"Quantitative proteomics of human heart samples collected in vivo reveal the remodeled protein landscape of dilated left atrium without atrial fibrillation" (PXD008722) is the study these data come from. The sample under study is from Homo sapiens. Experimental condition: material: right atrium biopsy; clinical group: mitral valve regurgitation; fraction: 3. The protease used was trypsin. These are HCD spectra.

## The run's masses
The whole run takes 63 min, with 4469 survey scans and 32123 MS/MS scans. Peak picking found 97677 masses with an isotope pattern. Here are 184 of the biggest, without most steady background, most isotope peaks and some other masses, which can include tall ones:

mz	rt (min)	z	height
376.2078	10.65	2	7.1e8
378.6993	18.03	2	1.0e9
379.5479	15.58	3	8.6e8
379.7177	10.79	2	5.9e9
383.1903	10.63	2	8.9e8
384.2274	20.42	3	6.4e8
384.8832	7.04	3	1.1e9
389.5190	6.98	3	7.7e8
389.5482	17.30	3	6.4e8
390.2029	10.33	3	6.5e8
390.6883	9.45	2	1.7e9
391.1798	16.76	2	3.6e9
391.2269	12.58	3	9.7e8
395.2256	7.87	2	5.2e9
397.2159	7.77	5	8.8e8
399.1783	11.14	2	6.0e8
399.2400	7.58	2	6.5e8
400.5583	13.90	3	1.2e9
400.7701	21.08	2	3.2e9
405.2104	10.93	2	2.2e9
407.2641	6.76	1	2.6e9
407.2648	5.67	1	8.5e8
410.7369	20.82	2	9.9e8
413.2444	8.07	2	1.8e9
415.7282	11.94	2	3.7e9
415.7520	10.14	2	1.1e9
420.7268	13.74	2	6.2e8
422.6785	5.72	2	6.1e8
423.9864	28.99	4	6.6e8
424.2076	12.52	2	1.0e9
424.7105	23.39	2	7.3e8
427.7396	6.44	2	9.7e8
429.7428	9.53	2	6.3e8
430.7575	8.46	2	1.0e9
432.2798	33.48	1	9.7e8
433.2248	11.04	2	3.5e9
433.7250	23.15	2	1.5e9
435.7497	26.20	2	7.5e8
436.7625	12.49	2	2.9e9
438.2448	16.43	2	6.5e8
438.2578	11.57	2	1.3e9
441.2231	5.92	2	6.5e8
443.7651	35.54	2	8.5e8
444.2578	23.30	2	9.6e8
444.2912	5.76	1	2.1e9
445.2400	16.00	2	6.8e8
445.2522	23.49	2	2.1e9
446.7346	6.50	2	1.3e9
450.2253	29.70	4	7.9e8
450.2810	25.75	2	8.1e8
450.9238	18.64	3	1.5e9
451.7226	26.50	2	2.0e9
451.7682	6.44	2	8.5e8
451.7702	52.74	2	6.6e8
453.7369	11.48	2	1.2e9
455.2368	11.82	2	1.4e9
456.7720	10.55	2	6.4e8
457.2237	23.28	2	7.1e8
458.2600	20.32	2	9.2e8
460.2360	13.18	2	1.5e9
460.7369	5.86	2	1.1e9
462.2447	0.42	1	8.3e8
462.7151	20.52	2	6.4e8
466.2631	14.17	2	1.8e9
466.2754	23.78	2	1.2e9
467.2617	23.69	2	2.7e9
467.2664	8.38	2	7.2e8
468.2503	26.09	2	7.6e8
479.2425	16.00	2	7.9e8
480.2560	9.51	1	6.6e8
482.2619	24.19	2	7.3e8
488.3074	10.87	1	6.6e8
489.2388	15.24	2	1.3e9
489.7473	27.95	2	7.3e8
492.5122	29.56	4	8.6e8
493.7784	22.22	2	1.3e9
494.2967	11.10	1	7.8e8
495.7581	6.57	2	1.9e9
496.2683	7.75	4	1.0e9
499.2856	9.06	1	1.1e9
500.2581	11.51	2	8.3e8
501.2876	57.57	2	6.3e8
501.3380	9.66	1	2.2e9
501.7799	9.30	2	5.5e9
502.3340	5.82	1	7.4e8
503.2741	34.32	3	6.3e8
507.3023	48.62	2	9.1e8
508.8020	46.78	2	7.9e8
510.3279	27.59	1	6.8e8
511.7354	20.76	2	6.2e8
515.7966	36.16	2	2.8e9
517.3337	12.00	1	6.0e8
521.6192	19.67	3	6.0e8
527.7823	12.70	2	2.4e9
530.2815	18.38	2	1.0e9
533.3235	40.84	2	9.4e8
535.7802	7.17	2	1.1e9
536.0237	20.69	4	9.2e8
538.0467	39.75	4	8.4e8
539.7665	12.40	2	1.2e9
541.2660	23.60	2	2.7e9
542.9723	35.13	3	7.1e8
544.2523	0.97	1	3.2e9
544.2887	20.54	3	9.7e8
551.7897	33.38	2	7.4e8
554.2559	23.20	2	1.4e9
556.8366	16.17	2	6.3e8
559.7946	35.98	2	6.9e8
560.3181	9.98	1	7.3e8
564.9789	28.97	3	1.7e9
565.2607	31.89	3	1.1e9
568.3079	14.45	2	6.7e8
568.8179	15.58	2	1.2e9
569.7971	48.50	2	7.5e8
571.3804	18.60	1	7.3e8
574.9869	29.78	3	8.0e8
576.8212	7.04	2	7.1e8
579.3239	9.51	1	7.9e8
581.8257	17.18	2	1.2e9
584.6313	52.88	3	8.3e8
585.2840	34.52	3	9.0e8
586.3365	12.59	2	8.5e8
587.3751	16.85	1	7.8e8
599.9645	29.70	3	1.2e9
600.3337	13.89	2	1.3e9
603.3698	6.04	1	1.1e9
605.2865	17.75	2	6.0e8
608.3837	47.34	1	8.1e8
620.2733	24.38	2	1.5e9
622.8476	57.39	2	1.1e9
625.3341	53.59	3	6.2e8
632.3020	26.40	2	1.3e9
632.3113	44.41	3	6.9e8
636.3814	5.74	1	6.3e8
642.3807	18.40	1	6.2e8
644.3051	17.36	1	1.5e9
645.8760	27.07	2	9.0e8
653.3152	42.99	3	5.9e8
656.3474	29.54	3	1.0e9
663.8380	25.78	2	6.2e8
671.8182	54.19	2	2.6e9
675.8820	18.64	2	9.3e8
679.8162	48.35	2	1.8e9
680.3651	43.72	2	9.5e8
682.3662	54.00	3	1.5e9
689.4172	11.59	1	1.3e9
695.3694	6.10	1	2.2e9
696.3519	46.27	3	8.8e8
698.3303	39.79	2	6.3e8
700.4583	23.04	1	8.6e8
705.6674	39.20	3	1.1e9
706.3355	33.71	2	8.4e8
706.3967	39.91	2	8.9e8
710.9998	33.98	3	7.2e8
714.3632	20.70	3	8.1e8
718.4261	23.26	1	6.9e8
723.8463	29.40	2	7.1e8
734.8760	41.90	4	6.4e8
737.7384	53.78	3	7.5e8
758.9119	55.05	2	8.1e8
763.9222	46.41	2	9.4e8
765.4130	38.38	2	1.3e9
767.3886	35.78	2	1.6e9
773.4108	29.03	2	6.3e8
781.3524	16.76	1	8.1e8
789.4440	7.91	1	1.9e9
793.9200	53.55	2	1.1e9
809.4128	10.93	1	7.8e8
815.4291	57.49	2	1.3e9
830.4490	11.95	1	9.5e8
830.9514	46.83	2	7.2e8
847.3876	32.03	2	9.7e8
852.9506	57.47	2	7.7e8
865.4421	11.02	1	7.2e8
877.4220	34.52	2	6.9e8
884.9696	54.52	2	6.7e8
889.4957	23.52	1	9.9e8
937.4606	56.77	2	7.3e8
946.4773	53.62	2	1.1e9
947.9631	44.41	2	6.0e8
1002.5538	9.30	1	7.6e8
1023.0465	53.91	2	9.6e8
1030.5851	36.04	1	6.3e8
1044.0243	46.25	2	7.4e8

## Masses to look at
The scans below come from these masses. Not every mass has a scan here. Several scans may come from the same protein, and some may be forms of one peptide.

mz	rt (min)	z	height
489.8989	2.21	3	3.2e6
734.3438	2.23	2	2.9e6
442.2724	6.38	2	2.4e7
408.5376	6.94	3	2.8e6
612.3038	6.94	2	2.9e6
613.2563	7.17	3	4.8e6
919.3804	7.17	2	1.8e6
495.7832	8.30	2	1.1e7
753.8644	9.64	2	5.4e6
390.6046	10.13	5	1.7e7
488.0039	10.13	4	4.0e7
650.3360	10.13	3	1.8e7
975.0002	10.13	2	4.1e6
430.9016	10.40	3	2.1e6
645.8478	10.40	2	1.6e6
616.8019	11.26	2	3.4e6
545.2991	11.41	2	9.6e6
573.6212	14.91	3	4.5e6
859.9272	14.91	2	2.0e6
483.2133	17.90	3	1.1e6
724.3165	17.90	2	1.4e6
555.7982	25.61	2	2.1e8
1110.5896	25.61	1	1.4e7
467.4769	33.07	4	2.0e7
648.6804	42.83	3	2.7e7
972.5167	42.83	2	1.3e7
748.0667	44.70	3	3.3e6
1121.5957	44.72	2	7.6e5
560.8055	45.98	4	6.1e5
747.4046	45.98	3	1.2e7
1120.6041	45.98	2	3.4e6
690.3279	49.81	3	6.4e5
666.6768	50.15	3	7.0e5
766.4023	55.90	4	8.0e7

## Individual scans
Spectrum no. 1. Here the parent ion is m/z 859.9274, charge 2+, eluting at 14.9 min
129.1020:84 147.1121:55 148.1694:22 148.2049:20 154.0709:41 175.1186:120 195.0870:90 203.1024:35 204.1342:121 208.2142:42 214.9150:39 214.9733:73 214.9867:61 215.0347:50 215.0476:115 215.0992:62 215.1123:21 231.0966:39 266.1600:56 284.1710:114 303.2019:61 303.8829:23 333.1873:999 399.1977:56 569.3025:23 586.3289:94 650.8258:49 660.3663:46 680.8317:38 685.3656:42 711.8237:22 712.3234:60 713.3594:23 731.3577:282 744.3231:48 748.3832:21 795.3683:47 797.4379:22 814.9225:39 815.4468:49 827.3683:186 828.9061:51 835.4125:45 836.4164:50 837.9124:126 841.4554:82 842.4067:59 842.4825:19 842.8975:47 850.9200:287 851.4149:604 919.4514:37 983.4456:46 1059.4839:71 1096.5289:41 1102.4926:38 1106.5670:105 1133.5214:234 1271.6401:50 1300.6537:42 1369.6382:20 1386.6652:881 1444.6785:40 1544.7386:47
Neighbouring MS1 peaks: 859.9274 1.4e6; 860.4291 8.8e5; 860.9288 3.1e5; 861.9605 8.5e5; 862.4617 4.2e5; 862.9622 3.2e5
Likeliest peptide: KETARPSC[Carbamidomethyl]EIVDGTR
Conf.: 0.99
Could also be: n/a
Peak identities: y1 (175.1186), ET-CO internal (203.1024), ET internal (231.0966), y3 (333.1873), b5-NH3 (569.3025), b5 (586.3289), y6 (660.3663), y12++ (680.8317), y13++ (731.3577), prec-H2O++ (850.9200), prec-NH3++ (851.4149), b9 (1059.4839), y10 (1133.5214), b11 (1271.6401), b12-NH3 (1369.6382), b12 (1386.6652), y13-NH3 (1444.6785), b14 (1544.7386)

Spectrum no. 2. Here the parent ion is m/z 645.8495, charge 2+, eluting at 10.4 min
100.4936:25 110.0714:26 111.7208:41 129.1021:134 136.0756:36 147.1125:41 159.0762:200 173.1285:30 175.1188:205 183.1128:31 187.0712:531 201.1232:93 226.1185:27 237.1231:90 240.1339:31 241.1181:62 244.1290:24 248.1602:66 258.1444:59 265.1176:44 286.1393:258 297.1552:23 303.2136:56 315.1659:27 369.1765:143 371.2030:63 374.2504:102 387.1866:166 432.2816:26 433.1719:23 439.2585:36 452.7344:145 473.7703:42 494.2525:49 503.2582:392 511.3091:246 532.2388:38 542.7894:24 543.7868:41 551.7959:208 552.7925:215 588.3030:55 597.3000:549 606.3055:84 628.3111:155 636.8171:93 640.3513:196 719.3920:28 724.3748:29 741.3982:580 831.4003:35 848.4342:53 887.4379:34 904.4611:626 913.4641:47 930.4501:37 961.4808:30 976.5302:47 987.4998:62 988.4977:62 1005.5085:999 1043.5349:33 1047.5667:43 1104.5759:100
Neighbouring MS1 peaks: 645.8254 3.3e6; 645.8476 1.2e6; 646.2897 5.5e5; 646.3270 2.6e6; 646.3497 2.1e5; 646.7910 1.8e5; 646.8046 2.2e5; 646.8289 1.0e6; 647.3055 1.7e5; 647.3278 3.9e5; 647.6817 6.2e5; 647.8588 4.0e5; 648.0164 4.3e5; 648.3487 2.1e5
Likeliest peptide: DKAKETADAITK
Conf.: 0.90
Could also be: n/a
Peak identities: y1-H2O (129.1021), y1 (147.1125), b2-H2O (226.1185), b2 (244.1290), y2 (248.1602), b3-H2O (297.1552), b3 (315.1659), y4 (432.2816), y7 (719.3920), y8-NH3 (831.4003), y8 (848.4342), b9 (930.4501), y9 (976.5302), b10 (1043.5349), y10 (1047.5667)
Probable second peptide in the scan: DAVTYTEHAKR, 2+, precursor 645.83. Ions: y1 (175.1188), b2 (187.0712), b3 (286.1393), y2 (303.2136), y3 (374.2504), b4 (387.1866), y4 (511.3091), y5 (640.3513), y6 (741.3982), y7 (904.4611), y8 (1005.5085), y9 (1104.5759)

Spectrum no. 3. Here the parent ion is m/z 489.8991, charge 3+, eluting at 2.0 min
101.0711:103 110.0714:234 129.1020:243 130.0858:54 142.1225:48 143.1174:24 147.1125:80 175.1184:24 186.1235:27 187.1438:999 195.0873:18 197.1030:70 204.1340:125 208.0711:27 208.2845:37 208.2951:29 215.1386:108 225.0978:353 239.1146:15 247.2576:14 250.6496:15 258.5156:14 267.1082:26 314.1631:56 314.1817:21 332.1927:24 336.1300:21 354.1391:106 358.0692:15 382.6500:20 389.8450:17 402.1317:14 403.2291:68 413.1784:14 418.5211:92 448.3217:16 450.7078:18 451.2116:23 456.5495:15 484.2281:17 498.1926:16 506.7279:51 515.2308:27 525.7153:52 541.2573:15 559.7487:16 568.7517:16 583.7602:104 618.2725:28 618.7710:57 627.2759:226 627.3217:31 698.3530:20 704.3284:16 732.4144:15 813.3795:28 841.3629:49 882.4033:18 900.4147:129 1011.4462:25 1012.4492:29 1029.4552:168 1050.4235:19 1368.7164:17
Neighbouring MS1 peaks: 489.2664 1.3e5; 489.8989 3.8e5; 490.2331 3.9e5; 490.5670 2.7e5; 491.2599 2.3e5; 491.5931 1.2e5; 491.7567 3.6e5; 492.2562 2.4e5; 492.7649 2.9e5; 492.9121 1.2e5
Likeliest peptide: TISHESGEHSAQGK
Conf.: 0.99
Could also be: n/a
Peak identities: imm(Q) (101.0711), imm(H) (110.0714), y1-H2O (129.1020), y1-NH3 (130.0858), y1 (147.1125), y2-H2O (186.1235), a2 (187.1438), SH-CO internal (197.1030), y2 (204.1340), b2 (215.1386), SH internal (225.0978), HE-CO internal (239.1146), HE internal (267.1082), y6++ (314.1631), y3-H2O (314.1817), y3 (332.1927), SHE-H2O internal (336.1300), SHE internal (354.1391), y4 (403.2291), y12+++ (418.5211), y9++ (450.7078), prec-NH3+++ (484.2281), y10++ (515.2308), b11-H2O++ (559.7487), b11++ (568.7517), y11++ (583.7602), y12-H2O++ (618.2725), y12-NH3++ (618.7710), y12++ (627.2759), y6 (627.3217), y8 (813.3795), b8 (841.3629), y9-H2O (882.4033), y9 (900.4147), y10-H2O (1011.4462), y10-H2O isotope (1012.4492), y10 (1029.4552)

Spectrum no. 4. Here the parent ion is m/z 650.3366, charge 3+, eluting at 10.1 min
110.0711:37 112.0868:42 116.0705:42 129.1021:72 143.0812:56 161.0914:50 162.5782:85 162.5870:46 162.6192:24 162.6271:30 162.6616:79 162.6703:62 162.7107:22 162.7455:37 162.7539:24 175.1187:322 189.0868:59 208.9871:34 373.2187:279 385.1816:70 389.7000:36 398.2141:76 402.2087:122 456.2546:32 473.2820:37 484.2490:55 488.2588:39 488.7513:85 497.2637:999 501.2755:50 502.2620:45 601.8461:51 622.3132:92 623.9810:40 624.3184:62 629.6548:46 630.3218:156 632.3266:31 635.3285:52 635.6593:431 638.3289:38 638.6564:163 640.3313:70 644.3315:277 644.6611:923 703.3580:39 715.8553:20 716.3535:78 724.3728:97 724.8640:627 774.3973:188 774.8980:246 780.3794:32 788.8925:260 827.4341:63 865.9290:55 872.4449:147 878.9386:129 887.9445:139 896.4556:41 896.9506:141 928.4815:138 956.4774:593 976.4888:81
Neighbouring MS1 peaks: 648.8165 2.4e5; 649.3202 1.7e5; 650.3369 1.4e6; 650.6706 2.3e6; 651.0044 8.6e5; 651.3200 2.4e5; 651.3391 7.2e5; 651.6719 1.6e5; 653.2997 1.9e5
Likeliest peptide: STGRVPTQEPTHREPTR
Conf.: 0.99
Could also be: n/a
Peak identities: imm(H) (110.0711), imm(R-NH3) (112.0868), a2 (161.0914), y1 (175.1187), b2 (189.0868), y3 (373.2187), b4-NH3 (385.1816), y6-NH3++ (389.7000), y6++ (398.2141), b4 (402.2087), a5 (473.2820), b5-NH3 (484.2490), y8-H2O++ (488.2588), y8-NH3++ (488.7513), y8++ (497.2637), b5 (501.2755), y4 (502.2620), prec-H2O+++ (644.3315), prec-NH3+++ (644.6611), b13-NH3++ (715.8553), y12-NH3++ (716.3535), b13++ (724.3728), y12++ (724.8640), y13++ (774.3973), y13++ isotope (774.8980), b14-NH3++ (780.3794), b14++ (788.8925), b8 (827.4341), y15-NH3++ (872.4449), b16-H2O++ (878.9386), b16++ (887.9445), a9 (928.4815), b9 (956.4774), y8-NH3 (976.4888)

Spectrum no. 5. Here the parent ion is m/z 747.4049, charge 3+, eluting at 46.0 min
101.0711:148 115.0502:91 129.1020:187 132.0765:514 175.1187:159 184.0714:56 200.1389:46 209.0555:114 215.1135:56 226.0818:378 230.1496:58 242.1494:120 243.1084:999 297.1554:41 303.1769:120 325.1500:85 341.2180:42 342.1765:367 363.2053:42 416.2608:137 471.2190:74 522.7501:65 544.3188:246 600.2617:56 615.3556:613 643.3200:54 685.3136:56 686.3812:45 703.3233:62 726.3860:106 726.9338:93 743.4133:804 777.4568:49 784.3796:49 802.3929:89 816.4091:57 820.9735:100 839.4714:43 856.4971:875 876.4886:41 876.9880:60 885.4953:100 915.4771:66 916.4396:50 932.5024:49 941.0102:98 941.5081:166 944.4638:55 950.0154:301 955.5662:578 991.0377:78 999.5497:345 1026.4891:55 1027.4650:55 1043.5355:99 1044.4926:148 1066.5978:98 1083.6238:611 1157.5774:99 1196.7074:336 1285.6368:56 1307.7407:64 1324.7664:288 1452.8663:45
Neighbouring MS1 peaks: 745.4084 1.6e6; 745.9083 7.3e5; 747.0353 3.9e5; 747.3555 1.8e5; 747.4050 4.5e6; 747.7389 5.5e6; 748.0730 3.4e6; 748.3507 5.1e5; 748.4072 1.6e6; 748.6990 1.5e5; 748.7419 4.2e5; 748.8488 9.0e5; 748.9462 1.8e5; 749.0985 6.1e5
Likeliest peptide: NQVEESTKQIQVLQAQLQR
Conf.: 0.99
Could also be: n/a
Peak identities: imm(Q) (101.0711), y1 (175.1187), a2 (215.1135), b2-NH3 (226.0818), TK internal (230.1496), QI internal (242.1494), b2 (243.1084), y2 (303.1769), b3-NH3 (325.1500), IQV internal (341.2180), b3 (342.1765), y3 (416.2608), b4 (471.2190), b9++ (522.7501), y4 (544.3188), b5 (600.2617), y5 (615.3556), b11++ (643.3200), y6-NH3 (726.3860), y12++ (726.9338), y6 (743.4133), y13++ (777.4568), y14++ (820.9735), y7-NH3 (839.4714), y7 (856.4971), y15-H2O++ (876.4886), y15-NH3++ (876.9880), y15++ (885.4953), b8 (916.4396), y16-H2O++ (941.0102), y16-NH3++ (941.5081), y16++ (950.0154), y8 (955.5662), y17-NH3++ (991.0377), y17++ (999.5497), b9-H2O (1026.4891), b9-NH3 (1027.4650), b9 (1044.4926), y9-NH3 (1066.5978), y9 (1083.6238), b10 (1157.5774), y10 (1196.7074), b11 (1285.6368), y11-NH3 (1307.7407), y11 (1324.7664), y12 (1452.8663)

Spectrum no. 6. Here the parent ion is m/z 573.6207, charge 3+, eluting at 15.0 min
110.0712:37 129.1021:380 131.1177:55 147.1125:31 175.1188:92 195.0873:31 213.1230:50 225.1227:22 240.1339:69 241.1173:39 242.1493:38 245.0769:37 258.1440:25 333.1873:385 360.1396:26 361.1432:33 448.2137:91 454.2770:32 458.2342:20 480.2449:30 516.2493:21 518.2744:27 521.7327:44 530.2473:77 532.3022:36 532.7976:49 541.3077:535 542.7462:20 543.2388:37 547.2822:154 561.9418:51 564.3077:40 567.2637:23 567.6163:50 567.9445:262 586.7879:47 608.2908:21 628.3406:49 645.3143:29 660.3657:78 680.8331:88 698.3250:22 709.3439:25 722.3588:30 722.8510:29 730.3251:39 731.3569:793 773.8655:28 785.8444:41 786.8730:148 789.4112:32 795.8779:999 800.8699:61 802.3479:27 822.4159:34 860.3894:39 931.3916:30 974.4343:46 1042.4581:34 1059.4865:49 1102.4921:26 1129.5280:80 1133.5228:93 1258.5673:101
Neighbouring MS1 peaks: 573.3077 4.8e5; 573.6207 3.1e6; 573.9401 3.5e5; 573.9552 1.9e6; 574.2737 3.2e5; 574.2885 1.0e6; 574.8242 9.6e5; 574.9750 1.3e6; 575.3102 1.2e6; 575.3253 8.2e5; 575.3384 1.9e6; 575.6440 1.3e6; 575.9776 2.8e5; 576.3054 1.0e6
Same neutral mass as scan 1, at another charge and at about the same time. The peaks in common include scan 1's b9, y1, y3, y6, y10, y12++ and y13++.
Likeliest peptide: KETARPSC[Carbamidomethyl]EIVDGTR
Conf.: 0.99
Could also be: n/a
Peak identities: y1 (175.1188), b2-H2O (240.1339), b2-NH3 (241.1173), b2 (258.1440), y3 (333.1873), y4 (448.2137), ETAR internal (458.2342), b9-NH3++ (521.7327), b9++ (530.2473), y5 (547.2822), y10++ (567.2637), prec-H2O+++ (567.6163), prec-NH3+++ (567.9445), b10++ (586.7879), y11++ (645.3143), y6 (660.3657), y12++ (680.8331), y13-NH3++ (722.8510), y13++ (731.3569), y14-H2O++ (786.8730), y7 (789.4112), y14++ (795.8779), b9-NH3 (1042.4581), b9 (1059.4865), y10 (1133.5228)

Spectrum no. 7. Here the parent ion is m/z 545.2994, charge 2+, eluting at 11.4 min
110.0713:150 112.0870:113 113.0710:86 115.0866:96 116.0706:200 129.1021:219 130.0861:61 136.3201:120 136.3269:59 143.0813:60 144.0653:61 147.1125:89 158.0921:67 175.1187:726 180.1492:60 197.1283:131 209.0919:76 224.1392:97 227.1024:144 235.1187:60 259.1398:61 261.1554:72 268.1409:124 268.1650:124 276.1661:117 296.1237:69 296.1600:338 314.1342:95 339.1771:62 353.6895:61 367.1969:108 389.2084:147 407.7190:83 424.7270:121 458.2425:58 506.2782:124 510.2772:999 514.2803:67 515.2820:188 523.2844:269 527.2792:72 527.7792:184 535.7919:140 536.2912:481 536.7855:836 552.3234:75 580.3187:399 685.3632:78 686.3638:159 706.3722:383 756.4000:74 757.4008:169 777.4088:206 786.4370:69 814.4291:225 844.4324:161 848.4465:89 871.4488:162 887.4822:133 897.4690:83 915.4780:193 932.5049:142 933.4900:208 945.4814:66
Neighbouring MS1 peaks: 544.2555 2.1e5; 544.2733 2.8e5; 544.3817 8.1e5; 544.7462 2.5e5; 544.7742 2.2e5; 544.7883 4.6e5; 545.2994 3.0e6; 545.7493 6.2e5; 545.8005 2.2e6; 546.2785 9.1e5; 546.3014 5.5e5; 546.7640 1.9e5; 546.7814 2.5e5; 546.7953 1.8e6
Likeliest peptide: [Gln->pyro-Glu]-QLAAGRPHTR
Conf.: 0.99
Could also be: n/a
Peak identities: imm(H) (110.0713), imm(R-NH3) (112.0870), AA-CO internal (115.0866), AA internal (143.0813), y1-NH3 (158.0921), y1 (175.1187), a2 (197.1283), PH internal (235.1187), y2-NH3 (259.1398), a3 (268.1650), y2 (276.1661), b3 (296.1600), y6-NH3++ (353.6895), b4 (367.1969), y7-NH3++ (389.2084), b8++ (407.7190), y8-NH3++ (424.7270), b9++ (458.2425), y4 (510.2772), prec-H2O++ (536.2912), prec-NH3++ (536.7855), a6 (552.3234), b6 (580.3187), y6-NH3 (706.3722), y7-NH3 (777.4088), a8 (786.4370), b8 (814.4291), y8-NH3 (848.4465), a9 (887.4822), b9-H2O (897.4690), b9 (915.4780)

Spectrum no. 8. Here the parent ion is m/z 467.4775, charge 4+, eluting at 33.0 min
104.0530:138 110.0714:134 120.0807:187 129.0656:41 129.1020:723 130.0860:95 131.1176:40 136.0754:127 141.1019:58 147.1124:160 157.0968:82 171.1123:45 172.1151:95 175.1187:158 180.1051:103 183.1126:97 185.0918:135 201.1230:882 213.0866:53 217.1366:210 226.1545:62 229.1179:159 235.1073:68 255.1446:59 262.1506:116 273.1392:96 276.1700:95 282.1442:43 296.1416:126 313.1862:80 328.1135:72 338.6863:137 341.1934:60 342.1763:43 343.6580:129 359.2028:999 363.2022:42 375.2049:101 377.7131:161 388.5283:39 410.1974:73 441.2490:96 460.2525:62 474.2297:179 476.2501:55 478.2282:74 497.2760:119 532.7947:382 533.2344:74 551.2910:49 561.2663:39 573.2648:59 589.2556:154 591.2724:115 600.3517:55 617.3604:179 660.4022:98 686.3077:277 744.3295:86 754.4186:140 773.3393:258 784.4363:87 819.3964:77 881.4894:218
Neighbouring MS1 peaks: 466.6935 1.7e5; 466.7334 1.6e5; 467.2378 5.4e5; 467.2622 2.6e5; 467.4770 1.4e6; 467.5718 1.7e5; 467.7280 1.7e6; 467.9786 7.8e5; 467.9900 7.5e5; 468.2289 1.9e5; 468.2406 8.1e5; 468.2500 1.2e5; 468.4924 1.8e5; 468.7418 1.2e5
Likeliest peptide: no reliable match

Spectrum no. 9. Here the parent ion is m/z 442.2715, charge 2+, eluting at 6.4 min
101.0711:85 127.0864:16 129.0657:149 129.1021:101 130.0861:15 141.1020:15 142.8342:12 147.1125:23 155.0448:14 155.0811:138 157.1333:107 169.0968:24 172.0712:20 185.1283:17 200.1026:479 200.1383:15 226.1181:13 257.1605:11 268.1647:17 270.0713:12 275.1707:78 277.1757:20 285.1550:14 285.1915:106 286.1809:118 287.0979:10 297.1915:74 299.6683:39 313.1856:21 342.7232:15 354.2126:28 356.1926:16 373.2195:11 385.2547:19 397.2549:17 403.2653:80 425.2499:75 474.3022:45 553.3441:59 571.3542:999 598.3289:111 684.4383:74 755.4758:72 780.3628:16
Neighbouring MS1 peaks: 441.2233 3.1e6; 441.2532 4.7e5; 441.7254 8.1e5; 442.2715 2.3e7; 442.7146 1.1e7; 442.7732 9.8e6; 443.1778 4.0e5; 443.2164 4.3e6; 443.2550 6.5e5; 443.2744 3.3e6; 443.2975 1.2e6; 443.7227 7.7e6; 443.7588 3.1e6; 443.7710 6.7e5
Likeliest peptide: GAAIPAKGAK
Conf.: 0.99
Could also be: n/a
Peak identities: a2 (101.0711), b2 (129.0657), y1-H2O (129.1021), y1-NH3 (130.0861), PA-CO internal (141.1020), y1 (147.1125), AI-CO internal (157.1333), PA internal (169.0968), AI internal (185.1283), b3 (200.1026), y2-H2O (200.1383), y3-H2O (257.1605), y3 (275.1707), a4 (285.1915), y6++ (286.1809), PAK internal (297.1915), b4 (313.1856), y7++ (342.7232), PAKG internal (354.2126), y4-H2O (385.2547), y4 (403.2653), PAKGA internal (425.2499), y5 (474.3022), y6 (571.3542), y7 (684.4383), y8 (755.4758)

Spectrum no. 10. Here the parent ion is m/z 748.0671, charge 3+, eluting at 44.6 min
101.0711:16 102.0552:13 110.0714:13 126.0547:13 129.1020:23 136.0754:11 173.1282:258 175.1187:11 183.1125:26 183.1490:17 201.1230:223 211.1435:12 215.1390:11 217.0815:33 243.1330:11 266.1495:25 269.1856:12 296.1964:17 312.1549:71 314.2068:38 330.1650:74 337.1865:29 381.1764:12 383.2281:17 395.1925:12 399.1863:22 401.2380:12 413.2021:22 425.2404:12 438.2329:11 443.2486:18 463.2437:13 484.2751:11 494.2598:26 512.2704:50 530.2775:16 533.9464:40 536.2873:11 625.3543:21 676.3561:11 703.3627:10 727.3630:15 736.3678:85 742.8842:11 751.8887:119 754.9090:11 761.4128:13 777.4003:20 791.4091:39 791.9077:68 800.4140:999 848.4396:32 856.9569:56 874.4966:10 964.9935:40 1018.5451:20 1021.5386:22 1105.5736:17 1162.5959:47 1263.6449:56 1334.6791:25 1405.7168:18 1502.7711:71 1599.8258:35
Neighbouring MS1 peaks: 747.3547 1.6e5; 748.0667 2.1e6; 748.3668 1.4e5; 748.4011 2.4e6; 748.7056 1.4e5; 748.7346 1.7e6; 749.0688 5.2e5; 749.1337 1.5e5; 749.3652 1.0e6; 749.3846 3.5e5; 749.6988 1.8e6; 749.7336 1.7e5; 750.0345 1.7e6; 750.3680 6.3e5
Likeliest peptide: TVLSELPPAATGSGLATNVC[Carbamidomethyl]RK
Conf.: 0.99
Could also be: n/a
Peak identities: imm(E) (102.0552), y1-H2O (129.1020), a2 (173.1282), b2-H2O (183.1125), LP-CO internal (183.1490), b2 (201.1230), LP internal (211.1435), EL-CO internal (215.1390), SE internal (217.0815), EL internal (243.1330), PPA internal (266.1495), b3-H2O (296.1964), b3 (314.2068), y5-NH3++ (330.1650), PPAA internal (337.1865), b4-H2O (383.2281), b4 (401.2380), PPAAT internal (438.2329), LSEL internal (443.2486), y3 (463.2437), b5-H2O (512.2704), b5 (530.2775), b6-H2O (625.3543), y5 (676.3561), y14++ (703.3627), y15-H2O++ (742.8842), y15++ (751.8887), y6 (777.4003), y16-H2O++ (791.4091), y16-NH3++ (791.9077), y16++ (800.4140), y7 (848.4396), y17++ (856.9569), y19++ (964.9935), y9 (1018.5451), y20++ (1021.5386), y10 (1105.5736), y11 (1162.5959), y12 (1263.6449), y13 (1334.6791), y14 (1405.7168), y15 (1502.7711), y16 (1599.8258)

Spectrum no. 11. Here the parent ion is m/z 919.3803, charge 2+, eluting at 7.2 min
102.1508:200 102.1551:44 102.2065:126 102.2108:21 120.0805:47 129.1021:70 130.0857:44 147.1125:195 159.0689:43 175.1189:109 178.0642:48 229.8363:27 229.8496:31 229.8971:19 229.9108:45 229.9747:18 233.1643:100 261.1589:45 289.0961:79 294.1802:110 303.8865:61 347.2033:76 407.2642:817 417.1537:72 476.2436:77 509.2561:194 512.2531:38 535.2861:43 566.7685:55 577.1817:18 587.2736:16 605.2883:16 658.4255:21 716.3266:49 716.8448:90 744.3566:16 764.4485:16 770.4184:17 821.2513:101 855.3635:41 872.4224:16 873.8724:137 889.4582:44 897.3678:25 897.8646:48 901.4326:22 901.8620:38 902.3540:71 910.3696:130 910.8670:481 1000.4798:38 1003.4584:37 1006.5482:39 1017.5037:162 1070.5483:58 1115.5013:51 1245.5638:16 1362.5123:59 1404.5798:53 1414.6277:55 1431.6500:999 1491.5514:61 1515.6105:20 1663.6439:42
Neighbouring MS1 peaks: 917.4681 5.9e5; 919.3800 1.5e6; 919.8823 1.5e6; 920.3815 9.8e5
Likeliest peptide: C[Carbamidomethyl]QQC[Carbamidomethyl]EDQQREEATR
Conf.: 0.99
Could also be: n/a
Peak identities: y1 (175.1189), b2 (289.0961), y3 (347.2033), b3 (417.1537), y4 (476.2436), y8++ (509.2561), y9++ (566.7685), b4 (577.1817), y5-H2O (587.2736), y5 (605.2883), y6-NH3 (744.3566), b6 (821.2513), y7-NH3 (872.4224), prec-H2O++ (910.3696), prec-NH3++ (910.8670), y8-NH3 (1000.4798), y8 (1017.5037), y9-NH3 (1115.5013), b10 (1362.5123), y11-NH3 (1404.5798), b11 (1491.5514), b13 (1663.6439)

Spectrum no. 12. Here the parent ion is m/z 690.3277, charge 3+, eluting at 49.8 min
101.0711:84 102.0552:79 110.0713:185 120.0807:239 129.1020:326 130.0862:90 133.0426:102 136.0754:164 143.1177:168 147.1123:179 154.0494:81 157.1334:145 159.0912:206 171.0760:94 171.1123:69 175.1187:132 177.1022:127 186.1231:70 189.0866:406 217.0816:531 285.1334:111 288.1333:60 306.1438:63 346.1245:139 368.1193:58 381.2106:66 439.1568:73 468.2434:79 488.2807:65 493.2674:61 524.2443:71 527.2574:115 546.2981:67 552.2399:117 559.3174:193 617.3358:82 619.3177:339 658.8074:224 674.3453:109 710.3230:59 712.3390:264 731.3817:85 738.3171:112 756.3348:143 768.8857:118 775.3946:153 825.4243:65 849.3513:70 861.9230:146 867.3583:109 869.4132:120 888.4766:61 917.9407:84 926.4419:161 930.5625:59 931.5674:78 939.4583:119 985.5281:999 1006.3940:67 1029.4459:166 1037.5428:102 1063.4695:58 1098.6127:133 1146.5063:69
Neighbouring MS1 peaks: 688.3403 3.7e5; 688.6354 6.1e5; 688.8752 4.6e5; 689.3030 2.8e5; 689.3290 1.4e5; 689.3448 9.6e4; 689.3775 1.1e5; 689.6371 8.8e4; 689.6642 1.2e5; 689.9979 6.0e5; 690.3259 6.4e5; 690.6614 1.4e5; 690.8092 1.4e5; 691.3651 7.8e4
Likeliest peptide: no confident match

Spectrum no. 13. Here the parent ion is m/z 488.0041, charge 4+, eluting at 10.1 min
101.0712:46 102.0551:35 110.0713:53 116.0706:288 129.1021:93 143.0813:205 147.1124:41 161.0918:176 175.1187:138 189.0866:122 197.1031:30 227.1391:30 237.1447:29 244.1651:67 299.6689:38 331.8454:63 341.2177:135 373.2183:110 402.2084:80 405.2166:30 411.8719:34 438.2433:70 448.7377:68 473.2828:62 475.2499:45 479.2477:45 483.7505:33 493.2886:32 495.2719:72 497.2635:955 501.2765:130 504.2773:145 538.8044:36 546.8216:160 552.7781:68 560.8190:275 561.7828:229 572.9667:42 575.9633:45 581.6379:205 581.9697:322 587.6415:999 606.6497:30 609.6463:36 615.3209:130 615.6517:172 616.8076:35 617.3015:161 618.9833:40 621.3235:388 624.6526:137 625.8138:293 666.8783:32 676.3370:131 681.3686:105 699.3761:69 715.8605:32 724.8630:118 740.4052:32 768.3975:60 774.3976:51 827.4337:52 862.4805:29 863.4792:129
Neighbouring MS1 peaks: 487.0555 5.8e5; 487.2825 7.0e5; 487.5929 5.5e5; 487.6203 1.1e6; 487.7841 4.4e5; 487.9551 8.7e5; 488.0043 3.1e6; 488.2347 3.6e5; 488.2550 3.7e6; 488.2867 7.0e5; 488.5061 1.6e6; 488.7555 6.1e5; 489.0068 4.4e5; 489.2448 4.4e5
The same neutral mass as scan 4, at another charge and at about the same time. The peaks in common include scan 4's b4, b5, b8, y1, y3, y8++, y12++ and y13++.
Likeliest peptide: STGRVPTQEPTHREPTR
Conf.: 0.99
Could also be: n/a
Peak identities: imm(Q) (101.0712), imm(E) (102.0551), imm(H) (110.0713), a2 (161.0918), y1 (175.1187), b2 (189.0866), b6++ (299.6689), y8+++ (331.8454), y3 (373.2183), b4 (402.2084), b8-H2O++ (405.2166), y7++ (448.7377), a5 (473.2828), prec-NH3++++ (483.7505), y8++ (497.2635), b5 (501.2765), y9-H2O++ (552.7781), y9++ (561.7828), y15+++ (587.6415), y10-H2O++ (616.8076), y10-NH3++ (617.3015), y16+++ (621.3235), y10++ (625.8138), y11++ (676.3370), b7-H2O (681.3686), b7 (699.3761), b13-NH3++ (715.8605), y12++ (724.8630), y13++ (774.3976), b8 (827.4337)

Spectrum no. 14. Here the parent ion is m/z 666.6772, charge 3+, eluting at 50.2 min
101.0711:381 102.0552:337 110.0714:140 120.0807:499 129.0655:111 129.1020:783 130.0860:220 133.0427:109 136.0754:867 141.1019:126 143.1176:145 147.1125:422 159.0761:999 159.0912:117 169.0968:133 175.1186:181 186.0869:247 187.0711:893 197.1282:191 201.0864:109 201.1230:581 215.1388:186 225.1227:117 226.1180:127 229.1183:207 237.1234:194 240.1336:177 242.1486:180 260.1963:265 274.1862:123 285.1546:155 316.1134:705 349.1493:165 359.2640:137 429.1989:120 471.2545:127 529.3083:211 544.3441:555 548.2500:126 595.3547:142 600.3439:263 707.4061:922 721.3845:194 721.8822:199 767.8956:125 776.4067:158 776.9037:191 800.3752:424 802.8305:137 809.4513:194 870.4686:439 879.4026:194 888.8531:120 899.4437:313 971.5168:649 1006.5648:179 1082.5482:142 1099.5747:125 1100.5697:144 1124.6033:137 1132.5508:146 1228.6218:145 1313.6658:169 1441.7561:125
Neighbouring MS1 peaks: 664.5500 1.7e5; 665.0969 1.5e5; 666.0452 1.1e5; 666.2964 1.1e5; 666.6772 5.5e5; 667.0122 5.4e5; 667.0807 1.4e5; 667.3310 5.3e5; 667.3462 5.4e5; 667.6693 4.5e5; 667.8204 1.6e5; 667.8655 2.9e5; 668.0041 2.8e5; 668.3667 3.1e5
Likeliest peptide: DAEIQKDVQTYYGQVLK
Conf.: 0.99
Could also be: n/a
Peak identities: imm(Q) (101.0711), imm(E) (102.0552), y1-H2O (129.1020), y1-NH3 (130.0860), imm(Y) (136.0754), y1 (147.1125), a2 (159.0761), GQ internal (186.0869), b2 (187.0711), AE internal (201.0864), IQ internal (242.1486), y2 (260.1963), GQV internal (285.1546), b3 (316.1134), YGQ internal (349.1493), y3 (359.2640), b4 (429.1989), QKDV internal (471.2545), y5 (544.3441), y6 (707.4061), y12++ (721.3845), y12++ isotope (721.8822), y13-H2O++ (776.4067), y13-NH3++ (776.9037), b7 (800.3752), y7 (870.4686), b8 (899.4437), y8 (971.5168), y9-NH3 (1082.5482), y9 (1099.5747), y9 isotope (1100.5697), y11 (1313.6658), y12 (1441.7561)

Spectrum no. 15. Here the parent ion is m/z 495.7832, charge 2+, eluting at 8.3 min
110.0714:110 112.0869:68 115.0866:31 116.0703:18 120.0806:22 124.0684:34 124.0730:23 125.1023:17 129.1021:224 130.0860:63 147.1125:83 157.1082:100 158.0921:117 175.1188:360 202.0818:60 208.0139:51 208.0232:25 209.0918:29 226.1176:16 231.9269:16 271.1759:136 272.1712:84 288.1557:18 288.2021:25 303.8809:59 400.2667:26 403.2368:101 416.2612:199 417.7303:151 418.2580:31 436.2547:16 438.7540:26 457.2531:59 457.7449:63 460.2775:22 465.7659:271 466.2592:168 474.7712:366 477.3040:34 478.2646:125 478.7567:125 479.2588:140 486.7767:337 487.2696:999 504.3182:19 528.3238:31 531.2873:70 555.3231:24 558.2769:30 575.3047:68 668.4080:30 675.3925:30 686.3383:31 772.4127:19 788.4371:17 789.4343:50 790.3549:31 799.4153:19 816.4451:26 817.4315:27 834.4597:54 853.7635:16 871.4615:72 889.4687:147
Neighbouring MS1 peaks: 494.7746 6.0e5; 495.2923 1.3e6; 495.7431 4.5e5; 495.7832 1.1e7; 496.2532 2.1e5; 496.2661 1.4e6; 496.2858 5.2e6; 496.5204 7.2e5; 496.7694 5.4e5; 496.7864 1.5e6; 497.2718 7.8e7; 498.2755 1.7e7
Likeliest peptide: RFRDQIR
Conf.: 0.99
Could also be: n/a
Peak identities: imm(R-NH3) (112.0869), imm(F) (120.0806), y1-H2O (157.1082), y1-NH3 (158.0921), y1 (175.1188), y2-NH3 (271.1759), b4++ (288.1557), y2 (288.2021), y3 (416.2612), y6++ (417.7303), b3 (460.2775), prec-H2O++ (486.7767), prec-NH3++ (487.2696), y4 (531.2873), b4-NH3 (558.2769), b4 (575.3047), b5-NH3 (686.3383), b6-NH3 (799.4153), b6 (816.4451), y6-NH3 (817.4315), y6 (834.4597)

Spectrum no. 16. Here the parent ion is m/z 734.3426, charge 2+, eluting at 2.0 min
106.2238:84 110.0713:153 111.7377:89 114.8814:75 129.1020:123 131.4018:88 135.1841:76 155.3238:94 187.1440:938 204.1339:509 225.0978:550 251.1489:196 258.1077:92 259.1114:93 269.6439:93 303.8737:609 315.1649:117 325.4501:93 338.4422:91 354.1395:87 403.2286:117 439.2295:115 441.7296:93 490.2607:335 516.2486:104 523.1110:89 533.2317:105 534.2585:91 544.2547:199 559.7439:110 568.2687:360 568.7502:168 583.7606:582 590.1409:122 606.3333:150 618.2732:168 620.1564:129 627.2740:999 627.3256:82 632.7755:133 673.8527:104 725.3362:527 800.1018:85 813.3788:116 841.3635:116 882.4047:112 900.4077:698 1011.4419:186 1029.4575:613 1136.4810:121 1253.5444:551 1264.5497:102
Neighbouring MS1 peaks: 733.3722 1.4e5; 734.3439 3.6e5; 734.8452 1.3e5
Same neutral mass as scan 3, at another charge and at about the same time. The peaks in common include scan 3's y2, y4, y6, y8, y9, y10, y11++ and y12++.
Likeliest peptide: TISHESGEHSAQGK
Conf.: 0.99
Could also be: n/a
Peak identities: imm(H) (110.0713), y1-H2O (129.1020), a2 (187.1440), y2 (204.1339), SH internal (225.0978), y3-NH3 (315.1649), SHE internal (354.1395), y4 (403.2286), b4 (439.2295), y5 (490.2607), b10++ (533.2317), b11-H2O++ (559.7439), b5 (568.2687), b11++ (568.7502), y11++ (583.7606), y12-H2O++ (618.2732), y12++ (627.2740), y6 (627.3256), b12++ (632.7755), prec-H2O++ (725.3362), y8 (813.3788), b8 (841.3635), y9-H2O (882.4047), y9 (900.4077), y10-H2O (1011.4419), y10 (1029.4575), b11 (1136.4810), y12 (1253.5444), b12 (1264.5497)

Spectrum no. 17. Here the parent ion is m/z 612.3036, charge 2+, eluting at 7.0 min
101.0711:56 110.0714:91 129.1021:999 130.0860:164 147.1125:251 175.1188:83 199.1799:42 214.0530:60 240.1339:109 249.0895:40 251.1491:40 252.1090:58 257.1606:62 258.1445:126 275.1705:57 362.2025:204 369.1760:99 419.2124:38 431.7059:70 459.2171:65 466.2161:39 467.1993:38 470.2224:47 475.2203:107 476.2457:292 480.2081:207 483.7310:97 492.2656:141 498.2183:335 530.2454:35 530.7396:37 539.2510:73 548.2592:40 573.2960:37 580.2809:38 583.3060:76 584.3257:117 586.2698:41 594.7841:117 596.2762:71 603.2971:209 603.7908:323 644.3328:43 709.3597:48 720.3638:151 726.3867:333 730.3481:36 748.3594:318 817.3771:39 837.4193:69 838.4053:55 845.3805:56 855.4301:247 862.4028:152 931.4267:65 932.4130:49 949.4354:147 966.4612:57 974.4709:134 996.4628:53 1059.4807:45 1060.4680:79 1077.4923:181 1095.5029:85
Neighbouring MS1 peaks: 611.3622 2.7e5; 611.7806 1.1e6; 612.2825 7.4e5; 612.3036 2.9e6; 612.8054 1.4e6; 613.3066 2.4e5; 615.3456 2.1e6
Likeliest peptide: [Gln->pyro-Glu]-QEKELHNSQK
Conf.: 0.99
Could also be: n/a
Peak identities: imm(Q) (101.0711), imm(H) (110.0714), y1-H2O (129.1021), y1-NH3 (130.0860), y1 (147.1125), LH internal (251.1491), HN internal (252.1090), y2-H2O (257.1606), y2-NH3 (258.1445), y2 (275.1705), y3 (362.2025), b3 (369.1760), y7-H2O++ (419.2124), b7++ (431.7059), y4-NH3 (459.2171), b8-H2O++ (466.2161), HNSQ internal (467.1993), a4 (470.2224), b8++ (475.2203), y4 (476.2457), b4-H2O (480.2081), y8++ (492.2656), b4 (498.2183), b9-H2O++ (530.2454), b9-NH3++ (530.7396), b9++ (539.2510), y5-NH3 (596.2762), prec-H2O++ (603.2971), prec-NH3++ (603.7908), y6-NH3 (709.3597), a6 (720.3638), y6 (726.3867), b6-H2O (730.3481), b6 (748.3594), y7-H2O (837.4193), y7-NH3 (838.4053), b7-NH3 (845.3805), y7 (855.4301), b7 (862.4028), b8-H2O (931.4267), b8-NH3 (932.4130), b8 (949.4354), b9-H2O (1059.4807), b9-NH3 (1060.4680), b9 (1077.4923)

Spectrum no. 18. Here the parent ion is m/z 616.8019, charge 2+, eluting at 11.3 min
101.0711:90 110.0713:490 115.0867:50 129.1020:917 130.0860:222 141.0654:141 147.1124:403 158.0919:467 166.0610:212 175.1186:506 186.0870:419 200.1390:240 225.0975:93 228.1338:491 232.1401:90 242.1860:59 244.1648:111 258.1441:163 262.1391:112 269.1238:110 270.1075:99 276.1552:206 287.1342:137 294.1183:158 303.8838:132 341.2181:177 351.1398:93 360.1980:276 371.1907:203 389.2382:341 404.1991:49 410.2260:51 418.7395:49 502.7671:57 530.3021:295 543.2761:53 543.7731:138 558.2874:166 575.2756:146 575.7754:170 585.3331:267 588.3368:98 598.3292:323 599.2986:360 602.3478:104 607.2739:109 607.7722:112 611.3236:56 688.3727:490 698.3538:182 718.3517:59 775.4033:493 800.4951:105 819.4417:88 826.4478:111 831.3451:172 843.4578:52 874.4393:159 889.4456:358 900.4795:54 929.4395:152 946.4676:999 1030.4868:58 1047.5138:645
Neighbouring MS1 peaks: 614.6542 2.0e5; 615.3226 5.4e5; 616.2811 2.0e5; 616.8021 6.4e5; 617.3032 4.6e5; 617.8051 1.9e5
Likeliest peptide: NATGNSASGLGAGR
Conf.: 0.99
Could also be: n/a
Peak identities: a2 (158.0919), y1 (175.1186), b2 (186.0870), GLG internal (228.1338), y2 (232.1401), SGL internal (258.1441), b3-H2O (269.1238), b3-NH3 (270.1075), b3 (287.1342), y4 (360.1980), y6 (530.3021), y8 (688.3727), y9 (775.4033), y10 (889.4456), y11-NH3 (929.4395), y11 (946.4676), y12-NH3 (1030.4868), y12 (1047.5138)

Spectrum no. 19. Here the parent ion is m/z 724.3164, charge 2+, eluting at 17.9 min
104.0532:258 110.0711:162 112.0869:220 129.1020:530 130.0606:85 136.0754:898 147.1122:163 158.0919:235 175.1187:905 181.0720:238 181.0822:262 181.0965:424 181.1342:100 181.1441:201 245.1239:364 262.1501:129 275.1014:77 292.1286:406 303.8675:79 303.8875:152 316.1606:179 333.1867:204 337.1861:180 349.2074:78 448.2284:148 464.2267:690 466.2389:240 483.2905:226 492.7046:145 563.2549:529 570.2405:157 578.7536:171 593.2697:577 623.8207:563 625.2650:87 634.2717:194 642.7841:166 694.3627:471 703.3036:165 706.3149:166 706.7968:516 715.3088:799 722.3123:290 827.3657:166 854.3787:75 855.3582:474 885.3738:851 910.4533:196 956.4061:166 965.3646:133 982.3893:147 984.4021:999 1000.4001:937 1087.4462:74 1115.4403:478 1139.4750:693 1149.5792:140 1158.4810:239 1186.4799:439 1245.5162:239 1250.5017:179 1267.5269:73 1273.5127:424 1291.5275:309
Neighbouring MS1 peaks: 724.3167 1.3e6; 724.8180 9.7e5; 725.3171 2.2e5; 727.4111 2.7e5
Likeliest peptide: YQRDYEEMASR
Conf.: 0.99
Could also be: n/a
Peak identities: imm(M) (104.0532), imm(R-NH3) (112.0869), imm(Y) (136.0754), y1-NH3 (158.0919), y1 (175.1187), y2-NH3 (245.1239), y2 (262.1501), b2-NH3 (275.1014), b2 (292.1286), y3-NH3 (316.1606), y3 (333.1867), b3 (448.2284), y4 (464.2267), b7++ (492.7046), b4 (563.2549), y9-NH3++ (570.2405), y9++ (578.7536), y5 (593.2697), y10-NH3++ (634.2717), y10++ (642.7841), prec-H2O++ (715.3088), y6 (722.3123), a6 (827.3657), b6 (855.3582), y7 (885.3738), a7 (956.4061), y8-H2O (982.3893), b7 (984.4021), y8 (1000.4001), a8 (1087.4462), b8 (1115.4403), y9-NH3 (1139.4750), a9 (1158.4810), b9 (1186.4799), a10 (1245.5162), y10-NH3 (1267.5269), b10 (1273.5127)

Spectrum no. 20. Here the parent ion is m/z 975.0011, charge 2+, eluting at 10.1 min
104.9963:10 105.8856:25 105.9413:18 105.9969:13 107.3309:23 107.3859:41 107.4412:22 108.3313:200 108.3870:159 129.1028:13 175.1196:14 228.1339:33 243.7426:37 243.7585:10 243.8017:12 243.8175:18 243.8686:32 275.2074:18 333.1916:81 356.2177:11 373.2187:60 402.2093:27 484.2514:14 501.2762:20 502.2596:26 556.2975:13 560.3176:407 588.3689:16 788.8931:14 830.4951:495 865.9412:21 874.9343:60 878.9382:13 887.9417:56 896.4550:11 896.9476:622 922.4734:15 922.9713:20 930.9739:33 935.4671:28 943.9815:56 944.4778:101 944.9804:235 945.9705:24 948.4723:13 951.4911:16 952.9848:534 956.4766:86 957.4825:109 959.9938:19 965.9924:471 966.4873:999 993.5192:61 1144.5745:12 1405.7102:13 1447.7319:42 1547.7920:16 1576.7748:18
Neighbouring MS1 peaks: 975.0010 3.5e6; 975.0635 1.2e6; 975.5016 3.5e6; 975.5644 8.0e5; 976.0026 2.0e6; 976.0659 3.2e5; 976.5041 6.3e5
The same neutral mass as scan 4, at another charge and at about the same time. Shared peaks include that scan's b4, b5, b9, b14++, b16++, y1, y3 and y4.
Likeliest peptide: STGRVPTQEPTHREPTR
Conf.: 0.90
Could also be: n/a
Peak identities: y1 (175.1196), y3 (373.2187), b4 (402.2093), b5-NH3 (484.2514), b5 (501.2762), y4 (502.2596), b14++ (788.8931), b16-H2O++ (878.9382), b16++ (887.9417), y16-H2O++ (922.4734), y16-NH3++ (922.9713), b9 (956.4766), prec-H2O++ (965.9924), prec-NH3++ (966.4873), y8 (993.5192), b13 (1447.7319), y13 (1547.7920), b14 (1576.7748)

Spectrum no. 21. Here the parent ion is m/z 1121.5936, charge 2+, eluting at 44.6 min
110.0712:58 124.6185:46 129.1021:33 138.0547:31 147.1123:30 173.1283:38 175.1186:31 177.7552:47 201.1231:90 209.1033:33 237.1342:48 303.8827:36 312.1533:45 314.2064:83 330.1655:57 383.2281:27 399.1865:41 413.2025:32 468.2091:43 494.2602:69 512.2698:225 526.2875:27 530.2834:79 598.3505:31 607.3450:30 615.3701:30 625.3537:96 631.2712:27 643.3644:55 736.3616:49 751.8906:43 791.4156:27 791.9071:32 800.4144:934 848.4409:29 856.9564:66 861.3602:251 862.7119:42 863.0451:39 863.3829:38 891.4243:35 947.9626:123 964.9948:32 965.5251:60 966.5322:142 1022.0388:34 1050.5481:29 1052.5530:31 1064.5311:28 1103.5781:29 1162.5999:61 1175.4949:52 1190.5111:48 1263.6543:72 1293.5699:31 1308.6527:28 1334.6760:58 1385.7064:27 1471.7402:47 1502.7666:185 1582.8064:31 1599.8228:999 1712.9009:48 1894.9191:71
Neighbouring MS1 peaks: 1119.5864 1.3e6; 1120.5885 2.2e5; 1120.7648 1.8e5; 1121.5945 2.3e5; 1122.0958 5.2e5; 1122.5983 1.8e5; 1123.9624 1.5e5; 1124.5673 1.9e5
Same neutral mass as scan 10, at another charge and at about the same time. Shared peaks include that scan's y12, y13, y15, y15++, y16, y16++, y17++ and y19++.
Likeliest peptide: TVLSELPPAATGSGLATNVC[Carbamidomethyl]RK
Conf.: 0.90
Could also be: n/a
Peak identities: y1-H2O (129.1021), y1 (147.1123), a2 (173.1283), b2 (201.1231), LSE-H2O internal (312.1533), b3 (314.2064), LSE internal (330.1655), b4-H2O (383.2281), b5-H2O (512.2698), b5 (530.2834), a6 (615.3701), b6-H2O (625.3537), b6 (643.3644), y15++ (751.8906), y16-H2O++ (791.4156), y16-NH3++ (791.9071), y16++ (800.4144), y7 (848.4409), y17++ (856.9564), y19++ (964.9948), y11 (1162.5999), y12 (1263.6543), y13 (1334.6760), y15 (1502.7666), y16-NH3 (1582.8064), y16 (1599.8228), y17 (1712.9009)

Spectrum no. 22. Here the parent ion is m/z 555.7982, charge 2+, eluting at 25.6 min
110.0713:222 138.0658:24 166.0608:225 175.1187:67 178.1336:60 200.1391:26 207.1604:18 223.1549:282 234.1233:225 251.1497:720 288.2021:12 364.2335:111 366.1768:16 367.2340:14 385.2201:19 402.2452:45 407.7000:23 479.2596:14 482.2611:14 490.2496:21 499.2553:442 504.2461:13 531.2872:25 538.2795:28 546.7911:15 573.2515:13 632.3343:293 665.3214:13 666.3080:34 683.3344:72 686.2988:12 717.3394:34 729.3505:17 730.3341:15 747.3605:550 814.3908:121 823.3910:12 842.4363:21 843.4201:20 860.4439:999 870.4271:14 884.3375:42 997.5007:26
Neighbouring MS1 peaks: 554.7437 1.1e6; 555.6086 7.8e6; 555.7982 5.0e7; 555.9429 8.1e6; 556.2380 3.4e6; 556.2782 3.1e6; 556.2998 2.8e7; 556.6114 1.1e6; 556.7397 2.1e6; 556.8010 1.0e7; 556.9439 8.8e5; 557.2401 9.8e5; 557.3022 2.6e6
Likeliest peptide: LHIDTENLR
Conf.: 0.99
Could also be: n/a
Peak identities: imm(H) (110.0713), y1 (175.1187), a2 (223.1549), b2 (251.1497), y2 (288.2021), b3 (364.2335), HID internal (366.1768), y3-NH3 (385.2201), y3 (402.2452), b4 (479.2596), y8-H2O++ (490.2496), y8++ (499.2553), y4 (531.2872), prec-H2O++ (546.7911), y5 (632.3343), y6-H2O (729.3505), y6-NH3 (730.3341), y6 (747.3605), b7 (823.3910), y7-H2O (842.4363), y7-NH3 (843.4201), y7 (860.4439), y8 (997.5007)
Probable second peptide in the scan: PGLVDSNPAPPESQEK, 3+, precursor 555.61. Ions: b4 (367.2340), b5 (482.2611), b7 (683.3344), y6 (717.3394), y7 (814.3908)

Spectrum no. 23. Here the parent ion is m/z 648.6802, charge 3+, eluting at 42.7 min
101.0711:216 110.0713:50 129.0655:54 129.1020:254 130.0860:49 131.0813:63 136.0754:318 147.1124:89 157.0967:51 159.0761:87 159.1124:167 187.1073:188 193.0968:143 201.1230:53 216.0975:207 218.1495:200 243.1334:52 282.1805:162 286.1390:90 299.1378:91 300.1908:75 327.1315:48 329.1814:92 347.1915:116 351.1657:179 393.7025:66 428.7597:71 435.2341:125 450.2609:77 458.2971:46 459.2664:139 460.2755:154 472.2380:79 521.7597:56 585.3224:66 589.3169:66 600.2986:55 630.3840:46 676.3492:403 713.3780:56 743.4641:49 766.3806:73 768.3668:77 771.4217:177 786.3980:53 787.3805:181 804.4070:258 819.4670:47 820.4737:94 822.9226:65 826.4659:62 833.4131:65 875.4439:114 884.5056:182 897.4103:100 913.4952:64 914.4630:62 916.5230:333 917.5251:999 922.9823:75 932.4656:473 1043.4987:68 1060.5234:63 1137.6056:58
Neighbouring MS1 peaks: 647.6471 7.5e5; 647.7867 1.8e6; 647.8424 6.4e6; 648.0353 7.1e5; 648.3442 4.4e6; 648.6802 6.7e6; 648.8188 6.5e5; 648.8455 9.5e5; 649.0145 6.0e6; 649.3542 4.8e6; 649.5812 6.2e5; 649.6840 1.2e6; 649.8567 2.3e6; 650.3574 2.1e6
Likeliest peptide: VSLLKDDLQGAQSEIEAK
Conf.: 0.99
Could also be: n/a
Peak identities: imm(Q) (101.0711), GA internal (129.0655), y1-H2O (129.1020), y1-NH3 (130.0860), y1 (147.1124), a2 (159.1124), b2 (187.1073), y2-NH3 (201.1230), QS internal (216.0975), y2 (218.1495), EI internal (243.1334), b3-H2O (282.1805), b3 (300.1908), y3-H2O (329.1814), y3 (347.1915), y7-H2O++ (393.7025), y4 (460.2755), LKDD internal (472.2380), y10-H2O++ (521.7597), y5 (589.3169), y6 (676.3492), y14++ (766.3806), b7 (771.4217), y7-H2O (786.3980), y7-NH3 (787.3805), y7 (804.4070), y15++ (822.9226), y8 (875.4439), b8 (884.5056), y9-H2O (914.4630), y17++ (922.9823), y9 (932.4656), y10-NH3 (1043.4987), y10 (1060.5234)

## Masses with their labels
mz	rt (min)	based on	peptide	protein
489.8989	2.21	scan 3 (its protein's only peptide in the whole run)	TISHESGEHSAQGK	EMCN (rests on one peptide)
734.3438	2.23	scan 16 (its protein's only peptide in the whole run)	TISHESGEHSAQGK	EMCN (rests on one peptide)
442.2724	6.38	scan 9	GAAIPAKGAK	NCL
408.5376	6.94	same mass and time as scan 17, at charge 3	[Gln->pyro-Glu]-QEKELHNSQK	SLMAP
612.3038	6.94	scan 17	[Gln->pyro-Glu]-QEKELHNSQK	SLMAP
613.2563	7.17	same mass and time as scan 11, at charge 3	C[Carbamidomethyl]QQC[Carbamidomethyl]EDQQREEATR	SLMAP
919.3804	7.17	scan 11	C[Carbamidomethyl]QQC[Carbamidomethyl]EDQQREEATR	SLMAP
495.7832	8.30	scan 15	RFRDQIR	HSPG2
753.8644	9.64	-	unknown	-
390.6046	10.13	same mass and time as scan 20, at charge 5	STGRVPTQEPTHREPTR	KANK2
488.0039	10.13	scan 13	STGRVPTQEPTHREPTR	KANK2
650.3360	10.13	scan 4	STGRVPTQEPTHREPTR	KANK2
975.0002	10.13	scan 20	STGRVPTQEPTHREPTR	KANK2
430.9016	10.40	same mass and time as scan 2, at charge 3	DKAKETADAITK	REEP5
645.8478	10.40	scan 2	DKAKETADAITK	REEP5
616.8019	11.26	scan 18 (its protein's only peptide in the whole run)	NATGNSASGLGAGR	TECPR1 (rests on one peptide)
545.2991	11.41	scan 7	[Gln->pyro-Glu]-QLAAGRPHTR	CAND2
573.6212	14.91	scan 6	KETARPSC[Carbamidomethyl]EIVDGTR	GBF1
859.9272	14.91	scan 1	KETARPSC[Carbamidomethyl]EIVDGTR	GBF1
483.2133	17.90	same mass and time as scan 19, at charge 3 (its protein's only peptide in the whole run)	YQRDYEEMASR	PML (rests on one peptide)
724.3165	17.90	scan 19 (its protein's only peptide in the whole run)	YQRDYEEMASR	PML (rests on one peptide)
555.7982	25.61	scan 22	LHIDTENLR	SLMAP
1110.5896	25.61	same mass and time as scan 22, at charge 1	LHIDTENLR	SLMAP
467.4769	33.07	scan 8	unknown	-
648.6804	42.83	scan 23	VSLLKDDLQGAQSEIEAK	SLMAP
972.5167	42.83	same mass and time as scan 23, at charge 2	VSLLKDDLQGAQSEIEAK	SLMAP
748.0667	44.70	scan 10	TVLSELPPAATGSGLATNVC[Carbamidomethyl]RK	CAND2
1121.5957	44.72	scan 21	TVLSELPPAATGSGLATNVC[Carbamidomethyl]RK	CAND2
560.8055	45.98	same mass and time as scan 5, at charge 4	NQVEESTKQIQVLQAQLQR	SLMAP
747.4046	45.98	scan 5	NQVEESTKQIQVLQAQLQR	SLMAP
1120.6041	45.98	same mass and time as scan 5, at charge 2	NQVEESTKQIQVLQAQLQR	SLMAP
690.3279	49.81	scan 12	unknown	-
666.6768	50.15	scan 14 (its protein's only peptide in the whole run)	DAEIQKDVQTYYGQVLK	AS3MT (rests on one peptide)
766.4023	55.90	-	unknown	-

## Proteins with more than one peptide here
- Scans 5, 11, 17, 22 and 23: 5 peptides of Sarcolemmal membrane-associated protein (SLMAP, Q14BN4). These scans cover residues 479-496, 536-563, 641-654 and 690-699 of its 828 residues.
- Scans 7, 10 and 21: 2 peptides of Cullin-associated NEDD8-dissociated protein 2 (CAND2, O75155). These scans cover residues 112-133 and 978-987 of its 1236 residues.